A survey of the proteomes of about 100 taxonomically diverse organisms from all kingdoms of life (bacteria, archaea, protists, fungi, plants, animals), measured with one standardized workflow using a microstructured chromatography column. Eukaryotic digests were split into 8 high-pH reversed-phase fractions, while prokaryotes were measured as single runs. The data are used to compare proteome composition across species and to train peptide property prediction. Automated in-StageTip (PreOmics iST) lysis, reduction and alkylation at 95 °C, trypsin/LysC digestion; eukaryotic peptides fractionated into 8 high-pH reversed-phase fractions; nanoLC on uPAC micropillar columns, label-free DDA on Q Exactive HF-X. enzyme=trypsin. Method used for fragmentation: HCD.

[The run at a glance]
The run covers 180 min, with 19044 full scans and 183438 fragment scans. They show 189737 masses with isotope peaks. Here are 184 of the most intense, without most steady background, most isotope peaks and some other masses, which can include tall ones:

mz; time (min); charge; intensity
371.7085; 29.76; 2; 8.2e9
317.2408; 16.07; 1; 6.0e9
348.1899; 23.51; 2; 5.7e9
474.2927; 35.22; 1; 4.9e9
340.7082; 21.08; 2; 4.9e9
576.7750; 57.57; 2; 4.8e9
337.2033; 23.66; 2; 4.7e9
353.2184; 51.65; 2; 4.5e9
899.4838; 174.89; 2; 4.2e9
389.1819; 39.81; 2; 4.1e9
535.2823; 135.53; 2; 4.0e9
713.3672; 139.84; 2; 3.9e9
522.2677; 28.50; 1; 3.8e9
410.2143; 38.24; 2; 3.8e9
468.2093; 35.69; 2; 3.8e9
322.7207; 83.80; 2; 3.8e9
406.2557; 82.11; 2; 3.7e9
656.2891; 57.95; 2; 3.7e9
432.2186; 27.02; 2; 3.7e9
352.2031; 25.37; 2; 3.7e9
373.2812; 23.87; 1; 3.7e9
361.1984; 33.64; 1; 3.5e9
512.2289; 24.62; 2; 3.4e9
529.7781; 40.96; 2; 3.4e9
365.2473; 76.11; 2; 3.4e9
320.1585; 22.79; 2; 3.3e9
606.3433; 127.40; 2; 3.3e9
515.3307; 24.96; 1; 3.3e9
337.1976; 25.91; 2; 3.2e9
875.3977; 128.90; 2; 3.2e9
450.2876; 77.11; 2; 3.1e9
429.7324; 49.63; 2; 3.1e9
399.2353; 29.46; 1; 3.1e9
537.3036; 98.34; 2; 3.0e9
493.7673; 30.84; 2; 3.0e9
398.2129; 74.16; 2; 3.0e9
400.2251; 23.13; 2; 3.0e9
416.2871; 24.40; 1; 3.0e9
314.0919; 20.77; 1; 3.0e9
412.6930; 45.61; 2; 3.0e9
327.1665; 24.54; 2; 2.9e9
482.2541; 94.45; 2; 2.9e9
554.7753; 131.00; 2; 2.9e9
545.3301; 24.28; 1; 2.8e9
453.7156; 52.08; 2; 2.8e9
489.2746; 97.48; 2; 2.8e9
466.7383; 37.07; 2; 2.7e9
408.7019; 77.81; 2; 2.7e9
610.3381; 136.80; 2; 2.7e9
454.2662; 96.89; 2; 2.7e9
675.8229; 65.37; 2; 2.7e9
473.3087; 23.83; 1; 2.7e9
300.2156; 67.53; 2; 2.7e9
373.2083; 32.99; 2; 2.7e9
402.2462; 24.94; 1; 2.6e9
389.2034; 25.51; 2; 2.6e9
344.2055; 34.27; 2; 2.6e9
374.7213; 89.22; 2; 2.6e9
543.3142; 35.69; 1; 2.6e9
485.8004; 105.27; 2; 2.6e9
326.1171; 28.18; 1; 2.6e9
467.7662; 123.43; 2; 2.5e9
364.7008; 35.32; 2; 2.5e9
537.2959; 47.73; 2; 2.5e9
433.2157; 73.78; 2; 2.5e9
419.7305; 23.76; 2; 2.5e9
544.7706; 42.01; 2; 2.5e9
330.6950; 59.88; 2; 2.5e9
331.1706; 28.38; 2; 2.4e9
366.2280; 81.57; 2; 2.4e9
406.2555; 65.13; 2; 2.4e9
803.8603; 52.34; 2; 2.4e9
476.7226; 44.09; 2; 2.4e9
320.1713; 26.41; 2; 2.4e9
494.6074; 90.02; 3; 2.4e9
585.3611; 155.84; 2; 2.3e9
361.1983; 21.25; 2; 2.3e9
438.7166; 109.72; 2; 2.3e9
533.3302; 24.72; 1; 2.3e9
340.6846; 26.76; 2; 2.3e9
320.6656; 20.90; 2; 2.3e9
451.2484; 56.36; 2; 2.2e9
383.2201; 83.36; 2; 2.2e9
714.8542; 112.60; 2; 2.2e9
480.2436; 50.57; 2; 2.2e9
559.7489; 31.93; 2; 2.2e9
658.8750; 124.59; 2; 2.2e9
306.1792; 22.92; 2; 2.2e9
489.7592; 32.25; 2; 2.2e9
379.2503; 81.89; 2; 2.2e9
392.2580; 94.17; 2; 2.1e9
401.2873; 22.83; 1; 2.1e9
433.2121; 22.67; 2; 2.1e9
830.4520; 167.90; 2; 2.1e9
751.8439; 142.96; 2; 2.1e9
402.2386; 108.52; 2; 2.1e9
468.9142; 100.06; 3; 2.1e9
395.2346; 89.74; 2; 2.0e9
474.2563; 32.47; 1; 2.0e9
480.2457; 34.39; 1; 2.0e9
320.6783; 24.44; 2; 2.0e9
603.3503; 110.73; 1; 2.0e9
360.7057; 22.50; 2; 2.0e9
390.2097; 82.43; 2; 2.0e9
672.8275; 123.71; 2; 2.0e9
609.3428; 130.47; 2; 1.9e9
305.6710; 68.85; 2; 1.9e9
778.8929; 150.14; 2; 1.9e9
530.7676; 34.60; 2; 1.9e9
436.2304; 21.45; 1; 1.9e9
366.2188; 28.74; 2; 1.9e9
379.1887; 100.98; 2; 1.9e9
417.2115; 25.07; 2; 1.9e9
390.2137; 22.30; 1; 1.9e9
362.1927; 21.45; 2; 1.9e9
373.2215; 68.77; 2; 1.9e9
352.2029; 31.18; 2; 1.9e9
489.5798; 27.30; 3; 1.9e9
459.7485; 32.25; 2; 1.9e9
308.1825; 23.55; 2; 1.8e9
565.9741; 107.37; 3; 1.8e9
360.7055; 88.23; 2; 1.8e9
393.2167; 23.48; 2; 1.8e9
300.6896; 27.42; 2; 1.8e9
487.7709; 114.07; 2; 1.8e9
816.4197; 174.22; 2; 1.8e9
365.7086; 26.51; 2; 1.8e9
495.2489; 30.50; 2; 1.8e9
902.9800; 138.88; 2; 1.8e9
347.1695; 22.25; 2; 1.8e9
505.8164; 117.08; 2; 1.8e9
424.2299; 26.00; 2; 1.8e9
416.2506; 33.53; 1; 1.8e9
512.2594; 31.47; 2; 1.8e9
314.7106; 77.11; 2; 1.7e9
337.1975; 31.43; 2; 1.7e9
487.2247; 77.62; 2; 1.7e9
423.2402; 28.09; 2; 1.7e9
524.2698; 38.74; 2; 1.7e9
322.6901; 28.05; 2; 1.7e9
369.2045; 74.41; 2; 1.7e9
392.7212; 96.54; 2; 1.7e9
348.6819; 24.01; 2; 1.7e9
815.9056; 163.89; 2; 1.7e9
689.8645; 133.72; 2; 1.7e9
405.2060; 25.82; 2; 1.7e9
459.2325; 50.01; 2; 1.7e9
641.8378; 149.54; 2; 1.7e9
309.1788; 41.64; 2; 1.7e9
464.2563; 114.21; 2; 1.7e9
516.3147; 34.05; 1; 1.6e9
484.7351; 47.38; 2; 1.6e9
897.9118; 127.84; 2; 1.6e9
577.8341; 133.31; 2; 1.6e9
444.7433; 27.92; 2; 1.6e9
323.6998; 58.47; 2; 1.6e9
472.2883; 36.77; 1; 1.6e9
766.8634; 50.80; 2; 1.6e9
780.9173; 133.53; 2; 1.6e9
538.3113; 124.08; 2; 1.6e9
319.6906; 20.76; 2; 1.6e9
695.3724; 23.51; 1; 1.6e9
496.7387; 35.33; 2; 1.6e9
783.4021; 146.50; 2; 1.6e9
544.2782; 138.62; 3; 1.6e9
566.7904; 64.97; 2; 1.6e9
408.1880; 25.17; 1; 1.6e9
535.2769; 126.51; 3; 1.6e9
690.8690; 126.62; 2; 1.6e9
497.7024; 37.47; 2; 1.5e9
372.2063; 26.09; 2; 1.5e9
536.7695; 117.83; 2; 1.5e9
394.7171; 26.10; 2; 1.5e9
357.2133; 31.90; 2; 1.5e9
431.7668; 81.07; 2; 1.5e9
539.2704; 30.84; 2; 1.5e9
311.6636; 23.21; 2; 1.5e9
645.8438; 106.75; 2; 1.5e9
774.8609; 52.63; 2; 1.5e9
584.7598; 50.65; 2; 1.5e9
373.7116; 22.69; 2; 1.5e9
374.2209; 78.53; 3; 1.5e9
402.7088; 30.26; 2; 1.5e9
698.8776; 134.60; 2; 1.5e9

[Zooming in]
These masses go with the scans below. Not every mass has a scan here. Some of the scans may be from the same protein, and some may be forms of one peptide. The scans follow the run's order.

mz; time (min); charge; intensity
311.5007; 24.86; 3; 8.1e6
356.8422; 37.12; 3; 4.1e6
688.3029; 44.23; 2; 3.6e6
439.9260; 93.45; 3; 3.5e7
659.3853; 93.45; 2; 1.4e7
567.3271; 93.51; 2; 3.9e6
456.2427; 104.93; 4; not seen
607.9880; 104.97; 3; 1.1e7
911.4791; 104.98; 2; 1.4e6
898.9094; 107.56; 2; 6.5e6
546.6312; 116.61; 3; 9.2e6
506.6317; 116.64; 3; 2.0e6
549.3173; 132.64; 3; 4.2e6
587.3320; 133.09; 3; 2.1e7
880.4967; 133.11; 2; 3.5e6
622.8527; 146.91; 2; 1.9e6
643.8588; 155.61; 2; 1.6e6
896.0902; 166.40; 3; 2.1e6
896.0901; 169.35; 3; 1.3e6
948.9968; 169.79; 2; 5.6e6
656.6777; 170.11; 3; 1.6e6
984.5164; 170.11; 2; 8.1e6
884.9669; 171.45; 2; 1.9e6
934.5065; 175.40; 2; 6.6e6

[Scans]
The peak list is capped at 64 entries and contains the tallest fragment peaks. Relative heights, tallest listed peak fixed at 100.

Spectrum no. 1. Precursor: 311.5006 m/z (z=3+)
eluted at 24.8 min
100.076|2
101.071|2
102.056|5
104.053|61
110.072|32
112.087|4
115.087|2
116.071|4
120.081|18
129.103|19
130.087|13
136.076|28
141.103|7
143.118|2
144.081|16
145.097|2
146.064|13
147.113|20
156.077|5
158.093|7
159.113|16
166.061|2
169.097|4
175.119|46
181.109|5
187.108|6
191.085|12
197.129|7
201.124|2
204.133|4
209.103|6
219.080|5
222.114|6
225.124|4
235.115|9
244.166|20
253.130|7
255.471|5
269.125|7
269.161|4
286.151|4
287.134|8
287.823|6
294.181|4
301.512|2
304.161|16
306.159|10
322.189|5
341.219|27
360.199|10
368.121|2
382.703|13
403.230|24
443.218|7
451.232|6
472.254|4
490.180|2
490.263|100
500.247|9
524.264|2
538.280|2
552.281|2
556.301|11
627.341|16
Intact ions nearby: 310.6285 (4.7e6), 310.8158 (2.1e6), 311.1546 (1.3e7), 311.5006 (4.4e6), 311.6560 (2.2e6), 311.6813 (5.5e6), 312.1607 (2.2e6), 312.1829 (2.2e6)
Assignment: APHAIHMR
Assignment confidence: secure, 99%
Not ruled out: none in contention
From: Acetyl-CoA acetyltransferase 2 (ACAT2, A0A8V0XH76)
Peak annotations: M immonium at 104.053 | H immonium at 110.072 | R-NH3 immonium at 112.087 | a2+ at 141.103 | y1-NH3+ at 158.093 | b2+ at 169.097 | y1+ at 175.119 | y3++ at 222.114 | y6+++ at 255.471 | y7+++ at 287.823 | b3+ at 306.159 | HAI internal at 322.189 | y6++ at 382.703 | y3+ at 443.218 | y4+ at 556.301 | b6+ at 627.341

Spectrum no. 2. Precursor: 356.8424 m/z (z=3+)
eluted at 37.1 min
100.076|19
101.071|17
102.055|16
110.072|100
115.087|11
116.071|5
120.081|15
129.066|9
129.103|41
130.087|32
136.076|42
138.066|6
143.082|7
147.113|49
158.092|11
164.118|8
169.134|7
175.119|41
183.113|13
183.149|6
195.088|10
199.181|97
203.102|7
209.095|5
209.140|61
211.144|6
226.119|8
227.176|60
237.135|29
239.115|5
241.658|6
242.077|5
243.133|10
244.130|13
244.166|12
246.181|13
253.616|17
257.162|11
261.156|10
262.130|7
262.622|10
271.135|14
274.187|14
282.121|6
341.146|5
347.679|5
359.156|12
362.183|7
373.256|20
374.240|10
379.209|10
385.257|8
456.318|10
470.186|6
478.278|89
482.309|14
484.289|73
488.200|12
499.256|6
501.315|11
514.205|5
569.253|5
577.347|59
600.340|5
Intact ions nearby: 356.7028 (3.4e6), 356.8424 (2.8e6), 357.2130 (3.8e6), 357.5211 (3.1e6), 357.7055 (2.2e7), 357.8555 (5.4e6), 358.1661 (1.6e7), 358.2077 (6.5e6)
Assignment: no confident match

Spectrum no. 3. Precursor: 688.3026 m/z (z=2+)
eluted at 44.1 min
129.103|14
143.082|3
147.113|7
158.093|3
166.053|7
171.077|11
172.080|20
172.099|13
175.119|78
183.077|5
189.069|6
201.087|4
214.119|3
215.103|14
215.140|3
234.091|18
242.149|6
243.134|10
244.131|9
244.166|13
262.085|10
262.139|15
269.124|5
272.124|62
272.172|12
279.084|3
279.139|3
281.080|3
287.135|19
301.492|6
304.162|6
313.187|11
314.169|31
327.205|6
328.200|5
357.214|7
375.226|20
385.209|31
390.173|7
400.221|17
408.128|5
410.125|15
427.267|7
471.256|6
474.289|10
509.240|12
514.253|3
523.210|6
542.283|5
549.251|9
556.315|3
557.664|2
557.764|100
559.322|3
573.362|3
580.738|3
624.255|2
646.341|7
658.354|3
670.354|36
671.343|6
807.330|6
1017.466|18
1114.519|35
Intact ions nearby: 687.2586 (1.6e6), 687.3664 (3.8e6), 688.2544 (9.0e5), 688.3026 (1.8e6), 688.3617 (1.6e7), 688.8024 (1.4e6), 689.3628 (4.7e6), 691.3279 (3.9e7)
Assignment: C(cam)TPPIEENQC(cam)K
Assignment confidence: secure, 98%
Not ruled out: none in contention
From: Plexin-B2 (PLXNB2, A0A8V0X4N3)
Peak annotations: y1-H2O+ at 129.103 | y1+ at 147.113 | a2+ at 234.091 | b2+ at 262.085 | y8++ at 509.240 | y4+ at 549.251 | y9++ at 557.764 | y6+ at 807.330 | y8+ at 1017.466 | y9+ at 1114.519

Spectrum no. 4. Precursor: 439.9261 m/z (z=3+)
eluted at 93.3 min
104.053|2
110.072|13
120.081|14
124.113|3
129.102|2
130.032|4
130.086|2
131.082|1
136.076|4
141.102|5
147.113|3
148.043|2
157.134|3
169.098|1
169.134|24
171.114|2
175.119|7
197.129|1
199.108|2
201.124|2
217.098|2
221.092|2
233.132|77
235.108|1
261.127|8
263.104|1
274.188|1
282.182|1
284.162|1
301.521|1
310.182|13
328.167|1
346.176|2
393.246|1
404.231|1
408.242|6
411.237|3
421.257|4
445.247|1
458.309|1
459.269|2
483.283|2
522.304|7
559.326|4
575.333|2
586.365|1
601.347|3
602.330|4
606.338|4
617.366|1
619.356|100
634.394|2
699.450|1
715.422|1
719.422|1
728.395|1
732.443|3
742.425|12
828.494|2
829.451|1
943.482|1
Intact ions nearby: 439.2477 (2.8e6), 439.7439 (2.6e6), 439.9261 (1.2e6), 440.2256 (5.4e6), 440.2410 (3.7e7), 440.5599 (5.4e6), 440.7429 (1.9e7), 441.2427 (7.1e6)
Assignment: ALPAHELGAAVIR
Assignment confidence: probable, 90%
Not ruled out: none in contention
From: Acetyl-CoA acetyltransferase 2 (ACAT2, A0A8V0XH76)
Peak annotations: H immonium at 110.072 | a2+ at 157.134 | y1+ at 175.119 | b3+ at 282.182 | y4+ at 458.309 | y9++ at 483.283 | y6+ at 586.365 | y7+ at 699.450 | y8+ at 828.494

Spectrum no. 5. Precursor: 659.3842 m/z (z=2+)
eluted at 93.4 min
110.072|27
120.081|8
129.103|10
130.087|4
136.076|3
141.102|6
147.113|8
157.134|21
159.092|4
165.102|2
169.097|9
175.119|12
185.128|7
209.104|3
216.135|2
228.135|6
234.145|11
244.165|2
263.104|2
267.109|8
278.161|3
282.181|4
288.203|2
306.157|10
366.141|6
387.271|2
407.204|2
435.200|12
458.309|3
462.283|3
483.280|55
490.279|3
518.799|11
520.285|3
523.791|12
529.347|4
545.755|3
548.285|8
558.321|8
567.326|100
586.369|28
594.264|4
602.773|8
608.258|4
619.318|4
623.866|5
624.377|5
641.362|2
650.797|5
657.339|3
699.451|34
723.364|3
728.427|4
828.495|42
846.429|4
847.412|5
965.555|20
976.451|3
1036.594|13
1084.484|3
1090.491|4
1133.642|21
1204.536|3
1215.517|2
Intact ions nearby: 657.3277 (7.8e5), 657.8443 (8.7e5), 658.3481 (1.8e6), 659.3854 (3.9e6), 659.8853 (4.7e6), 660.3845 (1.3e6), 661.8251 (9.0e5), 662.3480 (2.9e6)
The same neutral mass as scan 4, in a different charge state and at about the same time. Shared peaks include that scan's b3+, y1+, y4+, y6+, y7+, y8+ and y9++.
Assignment: ALPAHELGAAVIR
Assignment confidence: secure, 99%
Not ruled out: none in contention
From: Acetyl-CoA acetyltransferase 2 (ACAT2, A0A8V0XH76)
Peak annotations: H immonium at 110.072 | PA-CO internal at 141.102 | a2+ at 157.134 | PA internal at 169.097 | y1+ at 175.119 | b2+ at 185.128 | AH internal at 209.104 | HE internal at 267.109 | b3+ at 282.181 | y2+ at 288.203 | PAH internal at 306.157 | y3+ at 387.271 | PAHE internal at 435.200 | y4+ at 458.309 | a5+ at 462.283 | y9++ at 483.280 | b5+ at 490.279 | y10++ at 518.799 | y5+ at 529.347 | PAHEL internal at 548.285 | y11-H2O++ at 558.321 | y11++ at 567.326 | y6+ at 586.369 | b6+ at 619.318 | y12++ at 623.866 | y7+ at 699.451 | y8+ at 828.495 | y9+ at 965.555 | y10+ at 1036.594 | y11+ at 1133.642

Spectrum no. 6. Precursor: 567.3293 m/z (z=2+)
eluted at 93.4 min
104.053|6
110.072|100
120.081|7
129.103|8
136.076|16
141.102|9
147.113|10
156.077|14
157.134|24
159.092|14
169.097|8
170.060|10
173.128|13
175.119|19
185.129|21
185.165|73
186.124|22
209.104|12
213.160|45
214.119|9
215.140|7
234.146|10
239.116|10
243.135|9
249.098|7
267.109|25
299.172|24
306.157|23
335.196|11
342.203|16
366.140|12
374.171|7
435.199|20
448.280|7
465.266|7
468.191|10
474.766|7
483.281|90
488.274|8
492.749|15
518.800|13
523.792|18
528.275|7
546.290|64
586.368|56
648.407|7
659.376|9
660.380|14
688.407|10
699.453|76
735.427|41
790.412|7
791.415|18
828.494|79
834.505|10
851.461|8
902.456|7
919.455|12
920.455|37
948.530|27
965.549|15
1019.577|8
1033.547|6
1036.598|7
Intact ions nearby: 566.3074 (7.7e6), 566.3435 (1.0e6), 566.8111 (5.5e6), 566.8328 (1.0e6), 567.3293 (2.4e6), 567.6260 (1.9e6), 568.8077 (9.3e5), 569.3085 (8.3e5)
Relative to scan 5, this peptide measures about 184.11 Da lighter. The peaks in common include scan 5's y1+, y6+, y7+, y8+, y9+, y9++, y10+ and y10++. Moved by the same mass: scan 5's b6+ to 435.199 (b4+ here).
Assignment: PAHELGAAVIR
Assignment confidence: probable, 90%
Not ruled out: none in contention
From: Acetyl-CoA acetyltransferase 2 (ACAT2, A0A8V0XH76)
Peak annotations: H immonium at 110.072 | a2+ at 141.102 | b2+ at 169.097 | y1+ at 175.119 | VI-CO internal at 185.165 | AH internal at 209.104 | VI internal at 213.160 | EL-CO internal at 215.140 | HE-CO internal at 239.116 | EL internal at 243.135 | HE-H2O internal at 249.098 | HE internal at 267.109 | GAAV internal at 299.172 | b3+ at 306.157 | b4+ at 435.199 | y9-NH3++ at 474.766 | y9++ at 483.281 | y10++ at 518.800 | y6+ at 586.368 | y7+ at 699.453 | y8+ at 828.494 | y9-NH3+ at 948.530 | y9+ at 965.549 | y10+ at 1036.598

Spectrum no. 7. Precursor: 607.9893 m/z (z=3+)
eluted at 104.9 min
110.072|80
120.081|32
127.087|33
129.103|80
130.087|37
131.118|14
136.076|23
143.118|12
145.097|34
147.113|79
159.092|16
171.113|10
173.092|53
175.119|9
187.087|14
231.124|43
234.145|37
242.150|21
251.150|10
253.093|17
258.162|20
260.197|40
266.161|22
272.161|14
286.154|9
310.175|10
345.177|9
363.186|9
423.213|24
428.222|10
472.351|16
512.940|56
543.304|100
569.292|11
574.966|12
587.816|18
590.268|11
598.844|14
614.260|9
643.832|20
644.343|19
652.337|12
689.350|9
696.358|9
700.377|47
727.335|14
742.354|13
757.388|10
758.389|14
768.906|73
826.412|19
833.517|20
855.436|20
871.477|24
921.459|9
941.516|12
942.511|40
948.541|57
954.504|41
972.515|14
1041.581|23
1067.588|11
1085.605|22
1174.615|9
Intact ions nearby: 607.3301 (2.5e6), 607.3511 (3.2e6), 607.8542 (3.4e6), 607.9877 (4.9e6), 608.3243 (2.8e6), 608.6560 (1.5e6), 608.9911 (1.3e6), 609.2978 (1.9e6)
Assignment: VWHLVRPVDEIDESK
Assignment confidence: probable, 90%
Not ruled out: none in contention
From: Plexin-B2 (PLXNB2, A0A8V0X4N3)
Peak annotations: H immonium at 110.072 | y1-H2O+ at 129.103 | y1-NH3+ at 130.087 | y1+ at 147.113 | W immonium at 159.092 | y3-H2O++ at 173.092 | y2+ at 234.145 | HL internal at 251.150 | a2+ at 258.162 | b2+ at 286.154 | y3-H2O+ at 345.177 | y3+ at 363.186 | b3+ at 423.213 | y13+++ at 512.940 | b9-NH3++ at 543.304 | y14+++ at 574.966 | y11++ at 643.832 | y12++ at 700.377 | y13++ at 768.906

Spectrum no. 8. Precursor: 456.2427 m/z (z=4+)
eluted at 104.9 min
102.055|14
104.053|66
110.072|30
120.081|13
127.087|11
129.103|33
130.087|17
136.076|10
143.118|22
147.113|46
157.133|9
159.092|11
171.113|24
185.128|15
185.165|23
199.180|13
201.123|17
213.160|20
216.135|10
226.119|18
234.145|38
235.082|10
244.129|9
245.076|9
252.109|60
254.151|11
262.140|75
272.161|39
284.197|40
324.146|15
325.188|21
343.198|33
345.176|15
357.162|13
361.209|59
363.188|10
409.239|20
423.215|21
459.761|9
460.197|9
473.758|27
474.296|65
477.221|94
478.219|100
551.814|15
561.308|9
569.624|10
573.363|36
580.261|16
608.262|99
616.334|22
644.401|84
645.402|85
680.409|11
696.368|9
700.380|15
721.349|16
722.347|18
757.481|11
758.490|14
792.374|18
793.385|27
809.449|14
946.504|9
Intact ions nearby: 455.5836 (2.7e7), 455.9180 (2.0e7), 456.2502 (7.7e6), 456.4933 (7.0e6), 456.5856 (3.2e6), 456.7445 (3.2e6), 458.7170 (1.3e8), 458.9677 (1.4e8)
The same neutral mass as scan 7, in a different charge state and at about the same time. Shared peaks include that scan's b3+, y1+, y2+, y3+ and y12++.
Assignment: VWHLVRPVDEIDESK
Assignment confidence: secure, 99%
Not ruled out: none in contention
From: Plexin-B2 (PLXNB2, A0A8V0X4N3)
Peak annotations: E immonium at 102.055 | H immonium at 110.072 | y1-H2O+ at 129.103 | y1-NH3+ at 130.087 | y1+ at 147.113 | W immonium at 159.092 | y2-H2O+ at 216.135 | y2+ at 234.145 | y3-H2O+ at 345.176 | y3+ at 363.188 | b3+ at 423.215 | y4+ at 478.219 | b9++ at 551.814 | b10++ at 616.334 | y12++ at 700.380
Probable second peptide in the scan: NHPQMIAVLVDK (3+), giving b2+ at 252.109 | y2+ at 262.140 | y3+ at 361.209 | y4+ at 474.296 | b4+ at 477.221 | y5+ at 573.363 | b5+ at 608.262 | y6+ at 644.401 | b6+ at 721.349 | y7+ at 757.481

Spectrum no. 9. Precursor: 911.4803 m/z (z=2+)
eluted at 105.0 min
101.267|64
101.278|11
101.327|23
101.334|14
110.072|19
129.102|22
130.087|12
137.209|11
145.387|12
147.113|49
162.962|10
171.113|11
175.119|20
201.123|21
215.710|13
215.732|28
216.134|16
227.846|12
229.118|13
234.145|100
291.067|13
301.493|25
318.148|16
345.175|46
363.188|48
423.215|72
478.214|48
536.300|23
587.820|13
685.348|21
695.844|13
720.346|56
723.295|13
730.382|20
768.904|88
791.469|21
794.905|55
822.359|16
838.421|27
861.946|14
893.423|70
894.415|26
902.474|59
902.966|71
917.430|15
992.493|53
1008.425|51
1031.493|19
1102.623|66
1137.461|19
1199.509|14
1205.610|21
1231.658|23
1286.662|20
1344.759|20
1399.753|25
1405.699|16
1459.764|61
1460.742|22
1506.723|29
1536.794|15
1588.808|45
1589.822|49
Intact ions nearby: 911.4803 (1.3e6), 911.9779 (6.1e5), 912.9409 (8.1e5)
Same neutral mass as scan 7, in a different charge state and at about the same time. The peaks in common include scan 7's b3+, y1+, y2+, y3+ and y13++.
Assignment: VWHLVRPVDEIDESK
Assignment confidence: secure, 99%
Not ruled out: none in contention
From: Plexin-B2 (PLXNB2, A0A8V0X4N3)
Peak annotations: H immonium at 110.072 | y1-H2O+ at 129.102 | y1-NH3+ at 130.087 | y1+ at 147.113 | ID-CO internal at 201.123 | y2-H2O+ at 216.134 | ID internal at 229.118 | y2+ at 234.145 | y3-H2O+ at 345.175 | y3+ at 363.188 | b3+ at 423.215 | y4+ at 478.214 | b4+ at 536.300 | y6+ at 720.346 | b12++ at 730.382 | y13++ at 768.904 | b6+ at 791.469 | b13++ at 794.905 | b14++ at 838.421 | y14++ at 861.946 | precursor-H2O++ at 902.474 | precursor-NH3++ at 902.966 | y9+ at 1031.493 | b9+ at 1102.623 | b10+ at 1231.658 | y11+ at 1286.662 | b11+ at 1344.759 | y12+ at 1399.753 | b12+ at 1459.764 | y13+ at 1536.794 | b13+ at 1588.808 | b13+ iso1 at 1589.822

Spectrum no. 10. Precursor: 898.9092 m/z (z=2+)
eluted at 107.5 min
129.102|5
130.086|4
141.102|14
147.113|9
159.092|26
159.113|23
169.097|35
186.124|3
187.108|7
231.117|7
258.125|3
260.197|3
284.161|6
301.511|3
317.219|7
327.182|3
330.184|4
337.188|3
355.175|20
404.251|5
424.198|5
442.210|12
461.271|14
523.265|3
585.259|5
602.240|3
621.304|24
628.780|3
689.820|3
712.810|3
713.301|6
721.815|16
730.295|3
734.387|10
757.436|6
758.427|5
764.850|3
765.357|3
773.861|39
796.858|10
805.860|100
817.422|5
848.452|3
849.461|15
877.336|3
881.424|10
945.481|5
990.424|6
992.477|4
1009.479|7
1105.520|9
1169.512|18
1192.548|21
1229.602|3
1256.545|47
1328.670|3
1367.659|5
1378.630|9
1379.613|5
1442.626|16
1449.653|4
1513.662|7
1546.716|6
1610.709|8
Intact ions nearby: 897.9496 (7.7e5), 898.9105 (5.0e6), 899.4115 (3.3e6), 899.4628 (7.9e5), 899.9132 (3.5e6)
Assignment: SVPAWSC(cam)QM(ox)IC(cam)GSGLK
Assignment confidence: secure, 99%
Not ruled out: none in contention
From: Acetyl-CoA acetyltransferase 2 (ACAT2, A0A8V0XH76)
Peak annotations: y1-H2O+ at 129.102 | y1-NH3+ at 130.086 | y1+ at 147.113 | W immonium at 159.092 | a2+ at 159.113 | b2-H2O+ at 169.097 | b2+ at 187.108 | AW internal at 258.125 | y2+ at 260.197 | b3+ at 284.161 | y3+ at 317.219 | b4-H2O+ at 337.188 | PAW internal at 355.175 | y4+ at 404.251 | PAWS internal at 442.210 | y5+ at 461.271 | b5-H2O+ at 523.265 | y10++ at 585.259 | PAWSC(cam) internal at 602.240 | y6+ at 621.304 | y11++ at 628.780 | y12-CH4SO++ at 689.820 | y12-H2O++ at 712.810 | y12-NH3++ at 713.301 | y12++ at 721.815 | PAWSC(cam)Q internal at 730.295 | y7+ at 734.387 | y14-CH4SO++ at 773.861 | y14-H2O++ at 796.858 | y14++ at 805.860 | y8-CH4SO+ at 817.422 | y8+ at 881.424 | y9-CH4SO+ at 945.481 | y9+ at 1009.479 | y10-CH4SO+ at 1105.520 | y10+ at 1169.512 | y11-CH4SO+ at 1192.548 | y11+ at 1256.545 | y12-CH4SO+ at 1378.630 | y12+ at 1442.626 | y13+ at 1513.662 | y14-CH4SO+ at 1546.716 | y14+ at 1610.709

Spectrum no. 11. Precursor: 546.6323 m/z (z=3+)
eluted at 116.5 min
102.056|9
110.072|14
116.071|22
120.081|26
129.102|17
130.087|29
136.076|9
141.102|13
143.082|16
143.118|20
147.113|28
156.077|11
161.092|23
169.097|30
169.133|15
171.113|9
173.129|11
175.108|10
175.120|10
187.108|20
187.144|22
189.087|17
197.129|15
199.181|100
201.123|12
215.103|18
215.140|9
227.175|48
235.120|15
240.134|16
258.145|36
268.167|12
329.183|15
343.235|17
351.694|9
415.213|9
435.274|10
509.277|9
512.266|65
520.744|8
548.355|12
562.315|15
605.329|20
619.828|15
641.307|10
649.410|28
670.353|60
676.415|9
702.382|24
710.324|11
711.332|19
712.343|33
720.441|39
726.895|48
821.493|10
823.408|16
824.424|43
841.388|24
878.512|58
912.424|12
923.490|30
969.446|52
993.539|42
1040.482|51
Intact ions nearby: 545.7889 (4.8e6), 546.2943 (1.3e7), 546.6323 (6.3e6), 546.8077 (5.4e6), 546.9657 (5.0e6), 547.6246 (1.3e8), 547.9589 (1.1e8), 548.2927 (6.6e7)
Assignment: LLISGIAGAEAEPHMK at M+1
Assignment confidence: secure, 99%
Not ruled out: none in contention
From: Centromere protein C (CENPC, A0A8V0XE50)
Peak annotations: E immonium at 102.056 | H immonium at 110.072 | y1-H2O+ at 129.102 | y1-NH3+ at 130.087 | y1+ at 147.113 | a2+ at 199.181 | b2+ at 227.175 | ISG-H2O internal at 240.134 | ISG internal at 258.145 | SGIA internal at 329.183 | y3+ at 415.213 | y4+ at 512.266 | y10++ at 520.744 | y5+ at 641.307 | y6+ at 712.343 | y7+ at 841.388 | y8+ at 912.424 | y9+ at 969.446 | y10+ at 1040.482

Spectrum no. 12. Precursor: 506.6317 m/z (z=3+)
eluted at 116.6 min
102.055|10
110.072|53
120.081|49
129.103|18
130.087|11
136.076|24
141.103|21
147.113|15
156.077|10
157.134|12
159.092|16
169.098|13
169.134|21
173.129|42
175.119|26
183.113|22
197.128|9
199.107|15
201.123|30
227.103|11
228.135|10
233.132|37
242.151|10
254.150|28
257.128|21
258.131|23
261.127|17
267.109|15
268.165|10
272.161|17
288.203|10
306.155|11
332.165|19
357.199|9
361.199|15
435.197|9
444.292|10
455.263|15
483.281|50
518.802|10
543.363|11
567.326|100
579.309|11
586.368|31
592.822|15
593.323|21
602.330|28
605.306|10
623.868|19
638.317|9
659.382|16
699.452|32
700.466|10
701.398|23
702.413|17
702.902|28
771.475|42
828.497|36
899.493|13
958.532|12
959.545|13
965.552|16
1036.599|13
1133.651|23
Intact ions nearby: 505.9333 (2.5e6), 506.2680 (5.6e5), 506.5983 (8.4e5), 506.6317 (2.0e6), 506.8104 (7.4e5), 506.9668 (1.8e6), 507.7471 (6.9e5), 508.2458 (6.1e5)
Compared with scan 4, the neutral mass is about 200.12 Da heavier. Shared peaks include scan 4's y1+, y6+, y7+, y8+ and y9++.
Assignment: LSALPAHELGAAVIR
Assignment confidence: secure, 99%
Not ruled out: none in contention
From: Acetyl-CoA acetyltransferase 2 (ACAT2, A0A8V0XH76)
Peak annotations: E immonium at 102.055 | H immonium at 110.072 | PA-CO internal at 141.103 | PA internal at 169.098 | a2+ at 173.129 | y1+ at 175.119 | b2-H2O+ at 183.113 | b2+ at 201.123 | LGA internal at 242.151 | b3-H2O+ at 254.150 | HE internal at 267.109 | b3+ at 272.161 | y2+ at 288.203 | PAH internal at 306.155 | PAHE internal at 435.197 | y9++ at 483.281 | y10++ at 518.802 | y11++ at 567.326 | y6+ at 586.368 | PAHELG internal at 605.306 | y12++ at 623.868 | y13++ at 659.382 | y7+ at 699.452 | y14++ at 702.902 | y8+ at 828.497 | y9+ at 965.552 | y10+ at 1036.599 | y11+ at 1133.651

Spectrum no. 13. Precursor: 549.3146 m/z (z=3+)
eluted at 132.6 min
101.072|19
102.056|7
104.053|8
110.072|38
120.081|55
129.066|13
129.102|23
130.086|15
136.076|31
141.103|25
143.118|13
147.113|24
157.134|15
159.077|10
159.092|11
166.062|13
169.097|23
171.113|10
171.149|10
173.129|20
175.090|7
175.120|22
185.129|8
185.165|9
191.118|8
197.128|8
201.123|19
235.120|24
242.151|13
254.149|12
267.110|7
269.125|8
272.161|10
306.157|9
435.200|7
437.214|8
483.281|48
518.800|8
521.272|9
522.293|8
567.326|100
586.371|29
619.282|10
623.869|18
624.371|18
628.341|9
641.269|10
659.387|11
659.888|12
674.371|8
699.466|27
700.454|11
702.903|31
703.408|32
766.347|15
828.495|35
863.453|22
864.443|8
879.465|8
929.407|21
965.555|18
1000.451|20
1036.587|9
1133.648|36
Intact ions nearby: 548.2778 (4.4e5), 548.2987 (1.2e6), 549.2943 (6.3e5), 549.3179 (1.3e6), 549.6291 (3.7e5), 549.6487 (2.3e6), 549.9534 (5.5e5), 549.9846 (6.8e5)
Relative to scan 12, the neutral mass is about 128.05 Da heavier. The peaks in common include scan 12's y9++, y10+, y10++, y11+, y11++, y12++, y13++ and y14++.
Assignment: GALSALPAHELGAAVIR
Assignment confidence: probable, 90%
Not ruled out: none in contention
From: Acetyl-CoA acetyltransferase 2 (ACAT2, A0A8V0XH76)
Peak annotations: a2+ at 101.072 | E immonium at 102.056 | H immonium at 110.072 | b2+ at 129.066 | y1+ at 175.120 | b3+ at 242.151 | ALS-H2O internal at 254.149 | ALS internal at 272.161 | PAH internal at 306.157 | PAHE internal at 435.200 | HELG internal at 437.214 | y9++ at 483.281 | y10++ at 518.800 | y11++ at 567.326 | y6+ at 586.371 | y12++ at 623.869 | y12++ iso1 at 624.371 | y13++ at 659.387 | y13++ iso1 at 659.888 | y14++ at 702.903 | y14++ iso1 at 703.408 | y8+ at 828.495 | y9+ at 965.555 | y10+ at 1036.587 | y11+ at 1133.648

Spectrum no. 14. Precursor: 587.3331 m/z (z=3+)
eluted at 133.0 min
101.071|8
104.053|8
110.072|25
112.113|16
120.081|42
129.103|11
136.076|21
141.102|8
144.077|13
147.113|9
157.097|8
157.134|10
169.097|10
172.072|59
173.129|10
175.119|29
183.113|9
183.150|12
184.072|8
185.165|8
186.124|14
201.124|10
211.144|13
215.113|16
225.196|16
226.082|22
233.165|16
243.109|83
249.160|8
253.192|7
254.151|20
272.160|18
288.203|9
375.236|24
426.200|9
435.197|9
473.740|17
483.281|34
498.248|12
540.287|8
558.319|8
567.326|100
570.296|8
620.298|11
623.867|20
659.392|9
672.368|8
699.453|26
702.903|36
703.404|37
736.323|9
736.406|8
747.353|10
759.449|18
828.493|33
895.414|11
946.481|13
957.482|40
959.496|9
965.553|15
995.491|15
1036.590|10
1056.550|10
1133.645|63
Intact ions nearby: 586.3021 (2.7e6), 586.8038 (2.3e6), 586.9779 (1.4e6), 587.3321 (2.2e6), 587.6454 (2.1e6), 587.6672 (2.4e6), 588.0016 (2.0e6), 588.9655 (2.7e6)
Compared with scan 13, the neutral mass is about 114.06 Da heavier. Recurring here: scan 13's y9+, y9++, y10+, y11+, y11++, y12++, y13++ and y14++.
Assignment: NGALSALPAHELGAAVIR
Assignment confidence: secure, 99%
Not ruled out: none in contention
From: Acetyl-CoA acetyltransferase 2 (ACAT2, A0A8V0XH76)
Peak annotations: H immonium at 110.072 | PA-CO internal at 141.102 | a2+ at 144.077 | PA internal at 169.097 | b2+ at 172.072 | LS-CO internal at 173.129 | y1+ at 175.119 | LS-H2O internal at 183.113 | LP-CO internal at 183.150 | LS internal at 201.124 | LP internal at 211.144 | a3+ at 215.113 | b3-NH3+ at 226.082 | b3+ at 243.109 | ALS-H2O internal at 254.151 | ALS internal at 272.160 | y2+ at 288.203 | b5-NH3+ at 426.200 | PAHE internal at 435.197 | y9++ at 483.281 | y11-H2O++ at 558.319 | y11++ at 567.326 | y12++ at 623.867 | y13++ at 659.392 | y7+ at 699.453 | y14++ at 702.903 | y14++ iso1 at 703.404 | y15++ at 759.449 | y8+ at 828.493 | y9+ at 965.553 | y10+ at 1036.590 | y11+ at 1133.645

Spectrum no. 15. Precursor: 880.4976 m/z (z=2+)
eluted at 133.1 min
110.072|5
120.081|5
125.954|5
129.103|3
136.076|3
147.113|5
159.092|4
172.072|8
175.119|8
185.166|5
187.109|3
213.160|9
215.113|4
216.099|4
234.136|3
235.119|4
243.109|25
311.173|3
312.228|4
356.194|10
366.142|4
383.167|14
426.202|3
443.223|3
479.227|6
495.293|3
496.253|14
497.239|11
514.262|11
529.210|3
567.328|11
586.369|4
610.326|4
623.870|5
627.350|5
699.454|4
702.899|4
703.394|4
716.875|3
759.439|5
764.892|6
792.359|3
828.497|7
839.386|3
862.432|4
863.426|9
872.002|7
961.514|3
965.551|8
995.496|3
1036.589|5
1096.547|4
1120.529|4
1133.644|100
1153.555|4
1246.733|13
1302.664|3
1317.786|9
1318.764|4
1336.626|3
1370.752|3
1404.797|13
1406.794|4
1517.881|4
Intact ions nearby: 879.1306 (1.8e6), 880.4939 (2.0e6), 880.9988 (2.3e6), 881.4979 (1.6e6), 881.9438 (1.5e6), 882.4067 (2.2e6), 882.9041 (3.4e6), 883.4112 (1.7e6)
The same neutral mass as scan 14, at another charge and at about the same time. Recurring here: scan 14's y8+, y9+, y10+, y11+, y11++, y12++, y14++ and y15++.
Assignment: NGALSALPAHELGAAVIR
Assignment confidence: secure, 99%
Not ruled out: none in contention
From: Acetyl-CoA acetyltransferase 2 (ACAT2, A0A8V0XH76)
Peak annotations: H immonium at 110.072 | b2+ at 172.072 | y1+ at 175.119 | VI-CO internal at 185.166 | VI internal at 213.160 | a3+ at 215.113 | b3+ at 243.109 | b4+ at 356.194 | b5-NH3+ at 426.202 | b5+ at 443.223 | b6-H2O+ at 496.253 | b6-NH3+ at 497.239 | b6+ at 514.262 | y11++ at 567.328 | y6+ at 586.369 | b7-NH3+ at 610.326 | y12++ at 623.870 | b7+ at 627.350 | y7+ at 699.454 | y14++ at 702.899 | y14++ iso1 at 703.394 | y15++ at 759.439 | y8+ at 828.497 | y9+ at 965.551 | y10+ at 1036.589 | y11+ at 1133.644 | y12+ at 1246.733 | b14+ at 1302.664 | y13+ at 1317.786 | y14+ at 1404.797 | y15+ at 1517.881

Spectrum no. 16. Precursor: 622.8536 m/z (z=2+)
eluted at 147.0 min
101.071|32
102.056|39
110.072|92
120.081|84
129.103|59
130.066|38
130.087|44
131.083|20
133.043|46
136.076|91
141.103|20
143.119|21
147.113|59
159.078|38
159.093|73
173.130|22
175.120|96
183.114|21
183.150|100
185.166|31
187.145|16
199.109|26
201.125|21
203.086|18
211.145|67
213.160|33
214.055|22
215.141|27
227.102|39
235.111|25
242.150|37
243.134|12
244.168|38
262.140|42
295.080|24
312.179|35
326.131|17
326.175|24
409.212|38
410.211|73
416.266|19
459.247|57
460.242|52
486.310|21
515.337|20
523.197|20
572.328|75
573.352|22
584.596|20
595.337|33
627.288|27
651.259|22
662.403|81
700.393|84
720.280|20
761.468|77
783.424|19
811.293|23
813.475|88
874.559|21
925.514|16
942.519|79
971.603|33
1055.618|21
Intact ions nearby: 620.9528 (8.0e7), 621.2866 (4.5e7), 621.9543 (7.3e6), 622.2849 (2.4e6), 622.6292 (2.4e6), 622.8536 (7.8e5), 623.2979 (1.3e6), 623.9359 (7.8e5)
Assignment: SADPIVFVAAVR
Assignment confidence: secure, 99%
Not ruled out: none in contention
From: Acetyl-CoA acetyltransferase 2 (ACAT2, A0A8V0XH76)
Peak annotations: F immonium at 120.081 | a2+ at 131.083 | b2+ at 159.078 | y1+ at 175.120 | y4+ at 416.266 | y9++ at 486.310 | y5+ at 515.337 | y6+ at 662.403 | y7+ at 761.468 | y8+ at 874.559 | y9+ at 971.603
Probable second peptide in the scan: M(ox)M(ox)LDQC(cam)LELQLFHR (3+), giving b2+ at 295.080 | y2+ at 312.179 | y3+ at 459.247 | b4+ at 523.197 | y5+ at 700.393 | y6+ at 813.475 | y7+ at 942.519

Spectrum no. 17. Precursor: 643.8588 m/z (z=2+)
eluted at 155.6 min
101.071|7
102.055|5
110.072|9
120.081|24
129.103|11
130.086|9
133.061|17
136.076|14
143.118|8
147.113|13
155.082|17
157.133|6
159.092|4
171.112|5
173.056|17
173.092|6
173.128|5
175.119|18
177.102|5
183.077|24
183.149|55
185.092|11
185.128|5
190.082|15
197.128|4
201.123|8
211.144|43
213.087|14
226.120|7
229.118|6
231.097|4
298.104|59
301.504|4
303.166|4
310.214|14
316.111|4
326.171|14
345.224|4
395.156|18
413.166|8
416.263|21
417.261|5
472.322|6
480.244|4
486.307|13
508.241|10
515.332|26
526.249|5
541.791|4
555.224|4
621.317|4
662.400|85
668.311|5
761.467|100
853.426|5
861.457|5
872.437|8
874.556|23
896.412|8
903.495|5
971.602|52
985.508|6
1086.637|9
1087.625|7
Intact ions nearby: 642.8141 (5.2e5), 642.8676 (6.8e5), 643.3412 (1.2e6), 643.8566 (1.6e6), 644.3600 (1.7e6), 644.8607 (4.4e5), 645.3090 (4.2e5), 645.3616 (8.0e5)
Relative to scan 16, the neutral mass is about 42.01 Da heavier. The peaks in common include scan 16's y1+, y4+, y5+, y6+, y7+, y8+, y9+ and y9++.
Assignment: (ac)-SADPIVFVAAVR
Assignment confidence: secure, 99%
Not ruled out: none in contention
From: Acetyl-CoA acetyltransferase 2 (ACAT2, A0A8V0XH76)
Peak annotations: a1+ at 102.055 | F immonium at 120.081 | VA-CO internal at 143.118 | VA internal at 171.112 | a2+ at 173.092 | y1+ at 175.119 | b2-H2O+ at 183.077 | PI-CO internal at 183.149 | DP-CO internal at 185.092 | PI internal at 211.144 | DP internal at 213.087 | b3-H2O+ at 298.104 | PIV internal at 310.214 | b3+ at 316.111 | DPI internal at 326.171 | y3+ at 345.224 | b4-H2O+ at 395.156 | b4+ at 413.166 | y4+ at 416.263 | y9++ at 486.307 | b5-H2O+ at 508.241 | y5+ at 515.332 | b5+ at 526.249 | y6+ at 662.400 | y7+ at 761.467 | y8+ at 874.556 | y9+ at 971.602 | y10+ at 1086.637

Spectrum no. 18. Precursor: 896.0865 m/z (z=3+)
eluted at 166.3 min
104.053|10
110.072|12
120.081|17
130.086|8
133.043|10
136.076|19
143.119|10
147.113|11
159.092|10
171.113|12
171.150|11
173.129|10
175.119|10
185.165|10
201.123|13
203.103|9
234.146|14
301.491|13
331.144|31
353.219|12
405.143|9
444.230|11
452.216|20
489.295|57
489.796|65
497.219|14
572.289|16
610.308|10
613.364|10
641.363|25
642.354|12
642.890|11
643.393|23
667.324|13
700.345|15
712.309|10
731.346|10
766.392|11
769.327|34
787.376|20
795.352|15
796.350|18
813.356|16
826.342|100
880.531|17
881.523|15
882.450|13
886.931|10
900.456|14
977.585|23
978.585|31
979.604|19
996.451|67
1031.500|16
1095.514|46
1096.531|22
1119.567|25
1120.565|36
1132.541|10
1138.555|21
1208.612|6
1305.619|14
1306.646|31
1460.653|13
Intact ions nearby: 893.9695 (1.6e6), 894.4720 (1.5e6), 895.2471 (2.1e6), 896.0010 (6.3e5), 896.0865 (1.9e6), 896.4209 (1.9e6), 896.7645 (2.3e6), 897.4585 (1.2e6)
Assignment: AVC(cam)LGAQSIMTGDSSIVVAGGMESMSK
Assignment confidence: secure, 99%
Not ruled out: none in contention
From: Acetyl-CoA acetyltransferase 2 (ACAT2, A0A8V0XH76)
Peak annotations: M immonium at 104.053 | y1-NH3+ at 130.086 | C(cam) immonium at 133.043 | a2+ at 143.119 | y1+ at 147.113 | b2+ at 171.113 | SI-CO internal at 173.129 | SI internal at 201.123 | y2+ at 234.146 | b3+ at 331.144 | MTGD internal at 405.143 | b4+ at 444.230 | y4+ at 452.216 | b6+ at 572.289 | b7+ at 700.345 | y6+ at 712.309 | y7+ at 769.327 | b8+ at 787.376 | y8+ at 826.342 | b9-H2O+ at 882.450 | b9+ at 900.456 | y10+ at 996.451 | b10+ at 1031.500 | y11+ at 1095.514 | b11+ at 1132.541 | y12+ at 1208.612 | b15-H2O+ at 1460.653

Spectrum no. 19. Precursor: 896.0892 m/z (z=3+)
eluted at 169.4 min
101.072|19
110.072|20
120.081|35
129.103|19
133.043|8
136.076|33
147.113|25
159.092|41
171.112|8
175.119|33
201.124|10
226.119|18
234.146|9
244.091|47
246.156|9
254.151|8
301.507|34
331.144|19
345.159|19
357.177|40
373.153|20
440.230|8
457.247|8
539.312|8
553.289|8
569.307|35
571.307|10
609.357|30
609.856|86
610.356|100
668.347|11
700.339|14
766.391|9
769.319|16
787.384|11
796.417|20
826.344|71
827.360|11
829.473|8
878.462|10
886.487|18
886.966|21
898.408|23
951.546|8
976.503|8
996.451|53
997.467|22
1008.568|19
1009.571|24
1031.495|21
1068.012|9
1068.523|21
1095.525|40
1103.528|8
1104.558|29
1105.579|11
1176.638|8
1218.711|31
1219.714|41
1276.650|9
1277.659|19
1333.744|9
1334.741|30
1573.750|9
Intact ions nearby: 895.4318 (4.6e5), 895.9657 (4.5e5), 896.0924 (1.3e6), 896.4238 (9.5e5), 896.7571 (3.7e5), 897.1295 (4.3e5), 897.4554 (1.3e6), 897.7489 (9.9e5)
Same precursor as scan 18, but 3 min later. Recurring here: that scan's b8+, b10+, y1+, y2+, y7+, y8+, y10+ and y11+.
Assignment: AVC(cam)LGAQSIMTGDSSIVVAGGMESMSK
Assignment confidence: probable, 90%
Not ruled out: none in contention
From: Acetyl-CoA acetyltransferase 2 (ACAT2, A0A8V0XH76)
Peak annotations: Q immonium at 101.072 | y1-H2O+ at 129.103 | C(cam) immonium at 133.043 | y1+ at 147.113 | b2+ at 171.112 | y2+ at 234.146 | b3+ at 331.144 | b7+ at 700.339 | y7+ at 769.319 | b8+ at 787.384 | y8+ at 826.344 | y10+ at 996.451 | b10+ at 1031.495 | y11+ at 1095.525 | b16-H2O+ at 1573.750

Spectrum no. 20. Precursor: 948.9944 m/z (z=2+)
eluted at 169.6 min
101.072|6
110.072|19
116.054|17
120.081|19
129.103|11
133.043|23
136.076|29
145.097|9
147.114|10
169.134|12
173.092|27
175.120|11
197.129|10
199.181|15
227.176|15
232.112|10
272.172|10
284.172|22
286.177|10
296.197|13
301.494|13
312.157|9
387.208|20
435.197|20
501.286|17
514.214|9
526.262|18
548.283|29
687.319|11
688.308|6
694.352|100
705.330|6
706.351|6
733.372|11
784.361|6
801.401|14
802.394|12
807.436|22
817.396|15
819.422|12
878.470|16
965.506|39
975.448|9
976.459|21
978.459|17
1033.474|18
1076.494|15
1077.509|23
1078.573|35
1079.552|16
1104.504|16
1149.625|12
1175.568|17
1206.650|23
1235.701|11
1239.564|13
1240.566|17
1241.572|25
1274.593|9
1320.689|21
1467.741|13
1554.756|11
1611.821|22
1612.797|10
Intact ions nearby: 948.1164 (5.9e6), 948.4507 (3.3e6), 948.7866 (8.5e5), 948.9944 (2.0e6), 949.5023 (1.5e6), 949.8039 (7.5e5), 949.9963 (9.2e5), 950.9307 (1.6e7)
Assignment: TAIGSFNGALSALPAHELGA
Assignment confidence: secure, 99%
Not ruled out: none in contention
From: Acetyl-CoA acetyltransferase 2 (ACAT2, A0A8V0XH76)
Peak annotations: H immonium at 110.072 | F immonium at 120.081 | a2+ at 145.097 | b2+ at 173.092 | b3+ at 286.177 | PAHE internal at 435.197 | y5+ at 526.262 | PAHEL internal at 548.283 | y7+ at 694.352 | y8+ at 807.436 | b17++ at 819.422 | y9+ at 878.470 | y10+ at 965.506 | y12+ at 1149.625 | y13+ at 1206.650 | y14+ at 1320.689 | y17+ at 1611.821

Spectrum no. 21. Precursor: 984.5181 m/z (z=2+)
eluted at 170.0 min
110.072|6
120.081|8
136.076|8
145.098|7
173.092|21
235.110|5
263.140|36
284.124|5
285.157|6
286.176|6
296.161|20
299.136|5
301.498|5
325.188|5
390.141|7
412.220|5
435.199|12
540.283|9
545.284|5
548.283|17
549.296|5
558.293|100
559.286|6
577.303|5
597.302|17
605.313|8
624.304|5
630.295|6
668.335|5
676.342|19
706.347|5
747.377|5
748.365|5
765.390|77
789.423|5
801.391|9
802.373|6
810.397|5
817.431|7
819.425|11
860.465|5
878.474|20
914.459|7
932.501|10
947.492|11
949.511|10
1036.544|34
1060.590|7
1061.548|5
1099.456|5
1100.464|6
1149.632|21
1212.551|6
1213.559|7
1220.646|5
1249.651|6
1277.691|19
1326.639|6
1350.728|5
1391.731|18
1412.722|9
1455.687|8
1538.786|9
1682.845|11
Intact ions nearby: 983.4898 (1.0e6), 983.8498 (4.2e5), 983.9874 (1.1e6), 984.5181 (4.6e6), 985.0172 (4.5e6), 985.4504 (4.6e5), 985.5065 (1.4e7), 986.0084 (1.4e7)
Relative to scan 20, this peptide measures about 71.05 Da heavier. Shared peaks include that scan's b2+, b3+ and b17++. Shifted by that mass: scan 20's y5+ to 597.302 (y6+ here), y7+ to 765.390 (y8+ here), y8+ to 878.474 (y9+ here), y9+ to 949.511 (y10+ here), y10+ to 1036.544 (y11+ here).
Assignment: TAIGSFNGALSALPAHELGAA
Assignment confidence: probable, 90%
Not ruled out: none in contention
From: Acetyl-CoA acetyltransferase 2 (ACAT2, A0A8V0XH76)
Peak annotations: H immonium at 110.072 | F immonium at 120.081 | a2+ at 145.098 | b2+ at 173.092 | SF internal at 235.110 | b3+ at 286.176 | b4-H2O+ at 325.188 | b5-H2O+ at 412.220 | PAHE internal at 435.199 | PAHEL internal at 548.283 | b6-H2O+ at 559.286 | b6+ at 577.303 | y6+ at 597.302 | y7+ at 668.335 | y8-H2O+ at 747.377 | b8+ at 748.365 | y8+ at 765.390 | b9-H2O+ at 801.391 | b9-NH3+ at 802.373 | b17-H2O++ at 810.397 | b17++ at 819.425 | y9-H2O+ at 860.465 | y9+ at 878.474 | b10-H2O+ at 914.459 | b10+ at 932.501 | y10+ at 949.511 | y11+ at 1036.544 | y12+ at 1149.632 | y13+ at 1220.646 | y14+ at 1277.691 | y15+ at 1391.731 | y16+ at 1538.786 | y18+ at 1682.845

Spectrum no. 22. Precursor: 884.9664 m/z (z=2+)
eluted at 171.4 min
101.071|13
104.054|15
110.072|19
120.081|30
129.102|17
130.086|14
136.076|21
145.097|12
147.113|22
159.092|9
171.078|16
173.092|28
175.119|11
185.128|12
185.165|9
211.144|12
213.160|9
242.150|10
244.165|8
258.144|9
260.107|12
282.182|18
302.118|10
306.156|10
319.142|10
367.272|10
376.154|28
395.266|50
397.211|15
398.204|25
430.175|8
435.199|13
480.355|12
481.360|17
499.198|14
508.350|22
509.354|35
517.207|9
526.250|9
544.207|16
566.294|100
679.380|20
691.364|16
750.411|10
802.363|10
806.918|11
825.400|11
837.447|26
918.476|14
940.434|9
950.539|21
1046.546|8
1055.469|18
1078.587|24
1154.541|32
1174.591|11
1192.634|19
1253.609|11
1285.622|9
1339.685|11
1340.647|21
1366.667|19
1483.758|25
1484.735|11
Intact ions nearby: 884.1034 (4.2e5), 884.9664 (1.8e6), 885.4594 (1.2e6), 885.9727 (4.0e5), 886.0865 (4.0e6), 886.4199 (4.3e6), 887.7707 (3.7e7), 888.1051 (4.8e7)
Compared with scan 20, this peptide measures about 128.06 Da lighter. The peaks in common include that scan's b2+. Moved by the same mass: scan 20's y5+ to 398.204 (y3+ here), y7+ to 566.294 (y5+ here), y8+ to 679.380 (y6+ here), y9+ to 750.411 (y7+ here), y10+ to 837.447 (y8+ here).
Assignment: TAIGSFNGALSALPAHEL
Assignment confidence: secure, 99%
Not ruled out: none in contention
From: Acetyl-CoA acetyltransferase 2 (ACAT2, A0A8V0XH76)
Peak annotations: H immonium at 110.072 | F immonium at 120.081 | a2+ at 145.097 | b2+ at 173.092 | AIG internal at 242.150 | IGS internal at 258.144 | ALP internal at 282.182 | PAH internal at 306.156 | FNG internal at 319.142 | y3+ at 398.204 | PAHE internal at 435.199 | y5+ at 566.294 | y6+ at 679.380 | y7+ at 750.411 | y8+ at 837.447 | y9+ at 950.539 | y11+ at 1078.587 | y12+ at 1192.634 | y15+ at 1483.758

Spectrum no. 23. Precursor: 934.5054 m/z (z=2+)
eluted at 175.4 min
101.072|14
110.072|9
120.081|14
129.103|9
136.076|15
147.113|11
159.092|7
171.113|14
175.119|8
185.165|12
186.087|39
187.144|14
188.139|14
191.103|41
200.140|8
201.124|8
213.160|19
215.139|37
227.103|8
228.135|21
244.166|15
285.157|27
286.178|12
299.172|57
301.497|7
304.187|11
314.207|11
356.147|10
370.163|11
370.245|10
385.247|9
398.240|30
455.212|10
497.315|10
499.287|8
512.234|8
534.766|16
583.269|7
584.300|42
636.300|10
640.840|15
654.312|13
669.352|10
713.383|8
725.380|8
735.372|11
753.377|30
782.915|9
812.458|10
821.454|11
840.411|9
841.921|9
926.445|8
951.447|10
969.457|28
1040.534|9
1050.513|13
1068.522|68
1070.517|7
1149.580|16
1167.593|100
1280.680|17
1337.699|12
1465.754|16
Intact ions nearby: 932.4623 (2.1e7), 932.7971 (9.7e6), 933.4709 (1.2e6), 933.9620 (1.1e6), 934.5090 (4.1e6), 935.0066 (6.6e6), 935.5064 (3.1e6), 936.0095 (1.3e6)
Assignment: AGLGPEEVSEVVLGQVLTA
Assignment confidence: secure, 99%
Not ruled out: none in contention
From: Acetyl-CoA acetyltransferase 2 (ACAT2, A0A8V0XH76)
Peak annotations: a2+ at 101.072 | GL internal at 171.113 | VL-CO internal at 185.165 | GQ internal at 186.087 | LT-CO internal at 187.144 | y2+ at 191.103 | QV-CO internal at 200.140 | VL internal at 213.160 | LT internal at 215.139 | PE internal at 227.103 | QV internal at 228.135 | GQV internal at 285.157 | y3-H2O+ at 286.178 | b4+ at 299.172 | y3+ at 304.187 | VLT internal at 314.207 | PEE internal at 356.147 | y4-H2O+ at 385.247 | VLGQ internal at 398.240 | PEEV internal at 455.212 | b7-H2O+ at 636.300 | b7+ at 654.312 | a8+ at 725.380 | b8-H2O+ at 735.372 | b8+ at 753.377 | b9+ at 840.411 | b10-H2O+ at 951.447 | b10+ at 969.457 | a11+ at 1040.534 | b11-H2O+ at 1050.513 | b11+ at 1068.522 | b12-H2O+ at 1149.580 | b12+ at 1167.593 | b13+ at 1280.680 | b14+ at 1337.699 | b15+ at 1465.754

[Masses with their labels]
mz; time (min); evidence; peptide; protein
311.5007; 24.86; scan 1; APHAIHMR; ACAT2
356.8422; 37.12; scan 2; no label; -
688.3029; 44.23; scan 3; C(cam)TPPIEENQC(cam)K; PLXNB2
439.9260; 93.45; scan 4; ALPAHELGAAVIR; ACAT2
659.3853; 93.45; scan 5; ALPAHELGAAVIR; ACAT2
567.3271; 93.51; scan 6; PAHELGAAVIR; ACAT2
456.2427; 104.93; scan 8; VWHLVRPVDEIDESK; PLXNB2
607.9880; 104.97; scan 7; VWHLVRPVDEIDESK; PLXNB2
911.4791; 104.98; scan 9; VWHLVRPVDEIDESK; PLXNB2
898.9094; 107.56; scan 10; SVPAWSC(cam)QM(ox)IC(cam)GSGLK; ACAT2
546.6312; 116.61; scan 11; LLISGIAGAEAEPHMK at M+1; CENPC
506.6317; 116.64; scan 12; LSALPAHELGAAVIR; ACAT2
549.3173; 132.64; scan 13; GALSALPAHELGAAVIR; ACAT2
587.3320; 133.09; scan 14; NGALSALPAHELGAAVIR; ACAT2
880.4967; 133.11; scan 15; NGALSALPAHELGAAVIR; ACAT2
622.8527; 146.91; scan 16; SADPIVFVAAVR; ACAT2
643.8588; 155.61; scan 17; (ac)-SADPIVFVAAVR; ACAT2
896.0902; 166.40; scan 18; AVC(cam)LGAQSIMTGDSSIVVAGGMESMSK; ACAT2
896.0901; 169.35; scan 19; AVC(cam)LGAQSIMTGDSSIVVAGGMESMSK; ACAT2
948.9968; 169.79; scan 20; TAIGSFNGALSALPAHELGA; ACAT2
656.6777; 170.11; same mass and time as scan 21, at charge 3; TAIGSFNGALSALPAHELGAA; ACAT2
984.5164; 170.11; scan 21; TAIGSFNGALSALPAHELGAA; ACAT2
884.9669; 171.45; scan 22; TAIGSFNGALSALPAHEL; ACAT2
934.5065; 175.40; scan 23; AGLGPEEVSEVVLGQVLTA; ACAT2

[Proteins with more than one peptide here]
- Scans 1, 4, 5, 6, 10, 12, 13, 14, 15, 16, 17, 18, 19, 20, 21, 22 and 23: 13 peptides of Acetyl-CoA acetyltransferase 2 (ACAT2, A0A8V0XH76). These scans cover residues 67-102, 108-126 and 145-195 of its 459 residues.
- Scans 3, 7, 8 and 9: 2 peptides of Plexin-B2 (PLXNB2, A0A8V0X4N3). These scans cover residues 82-92 and 1595-1609 of its 1845 residues.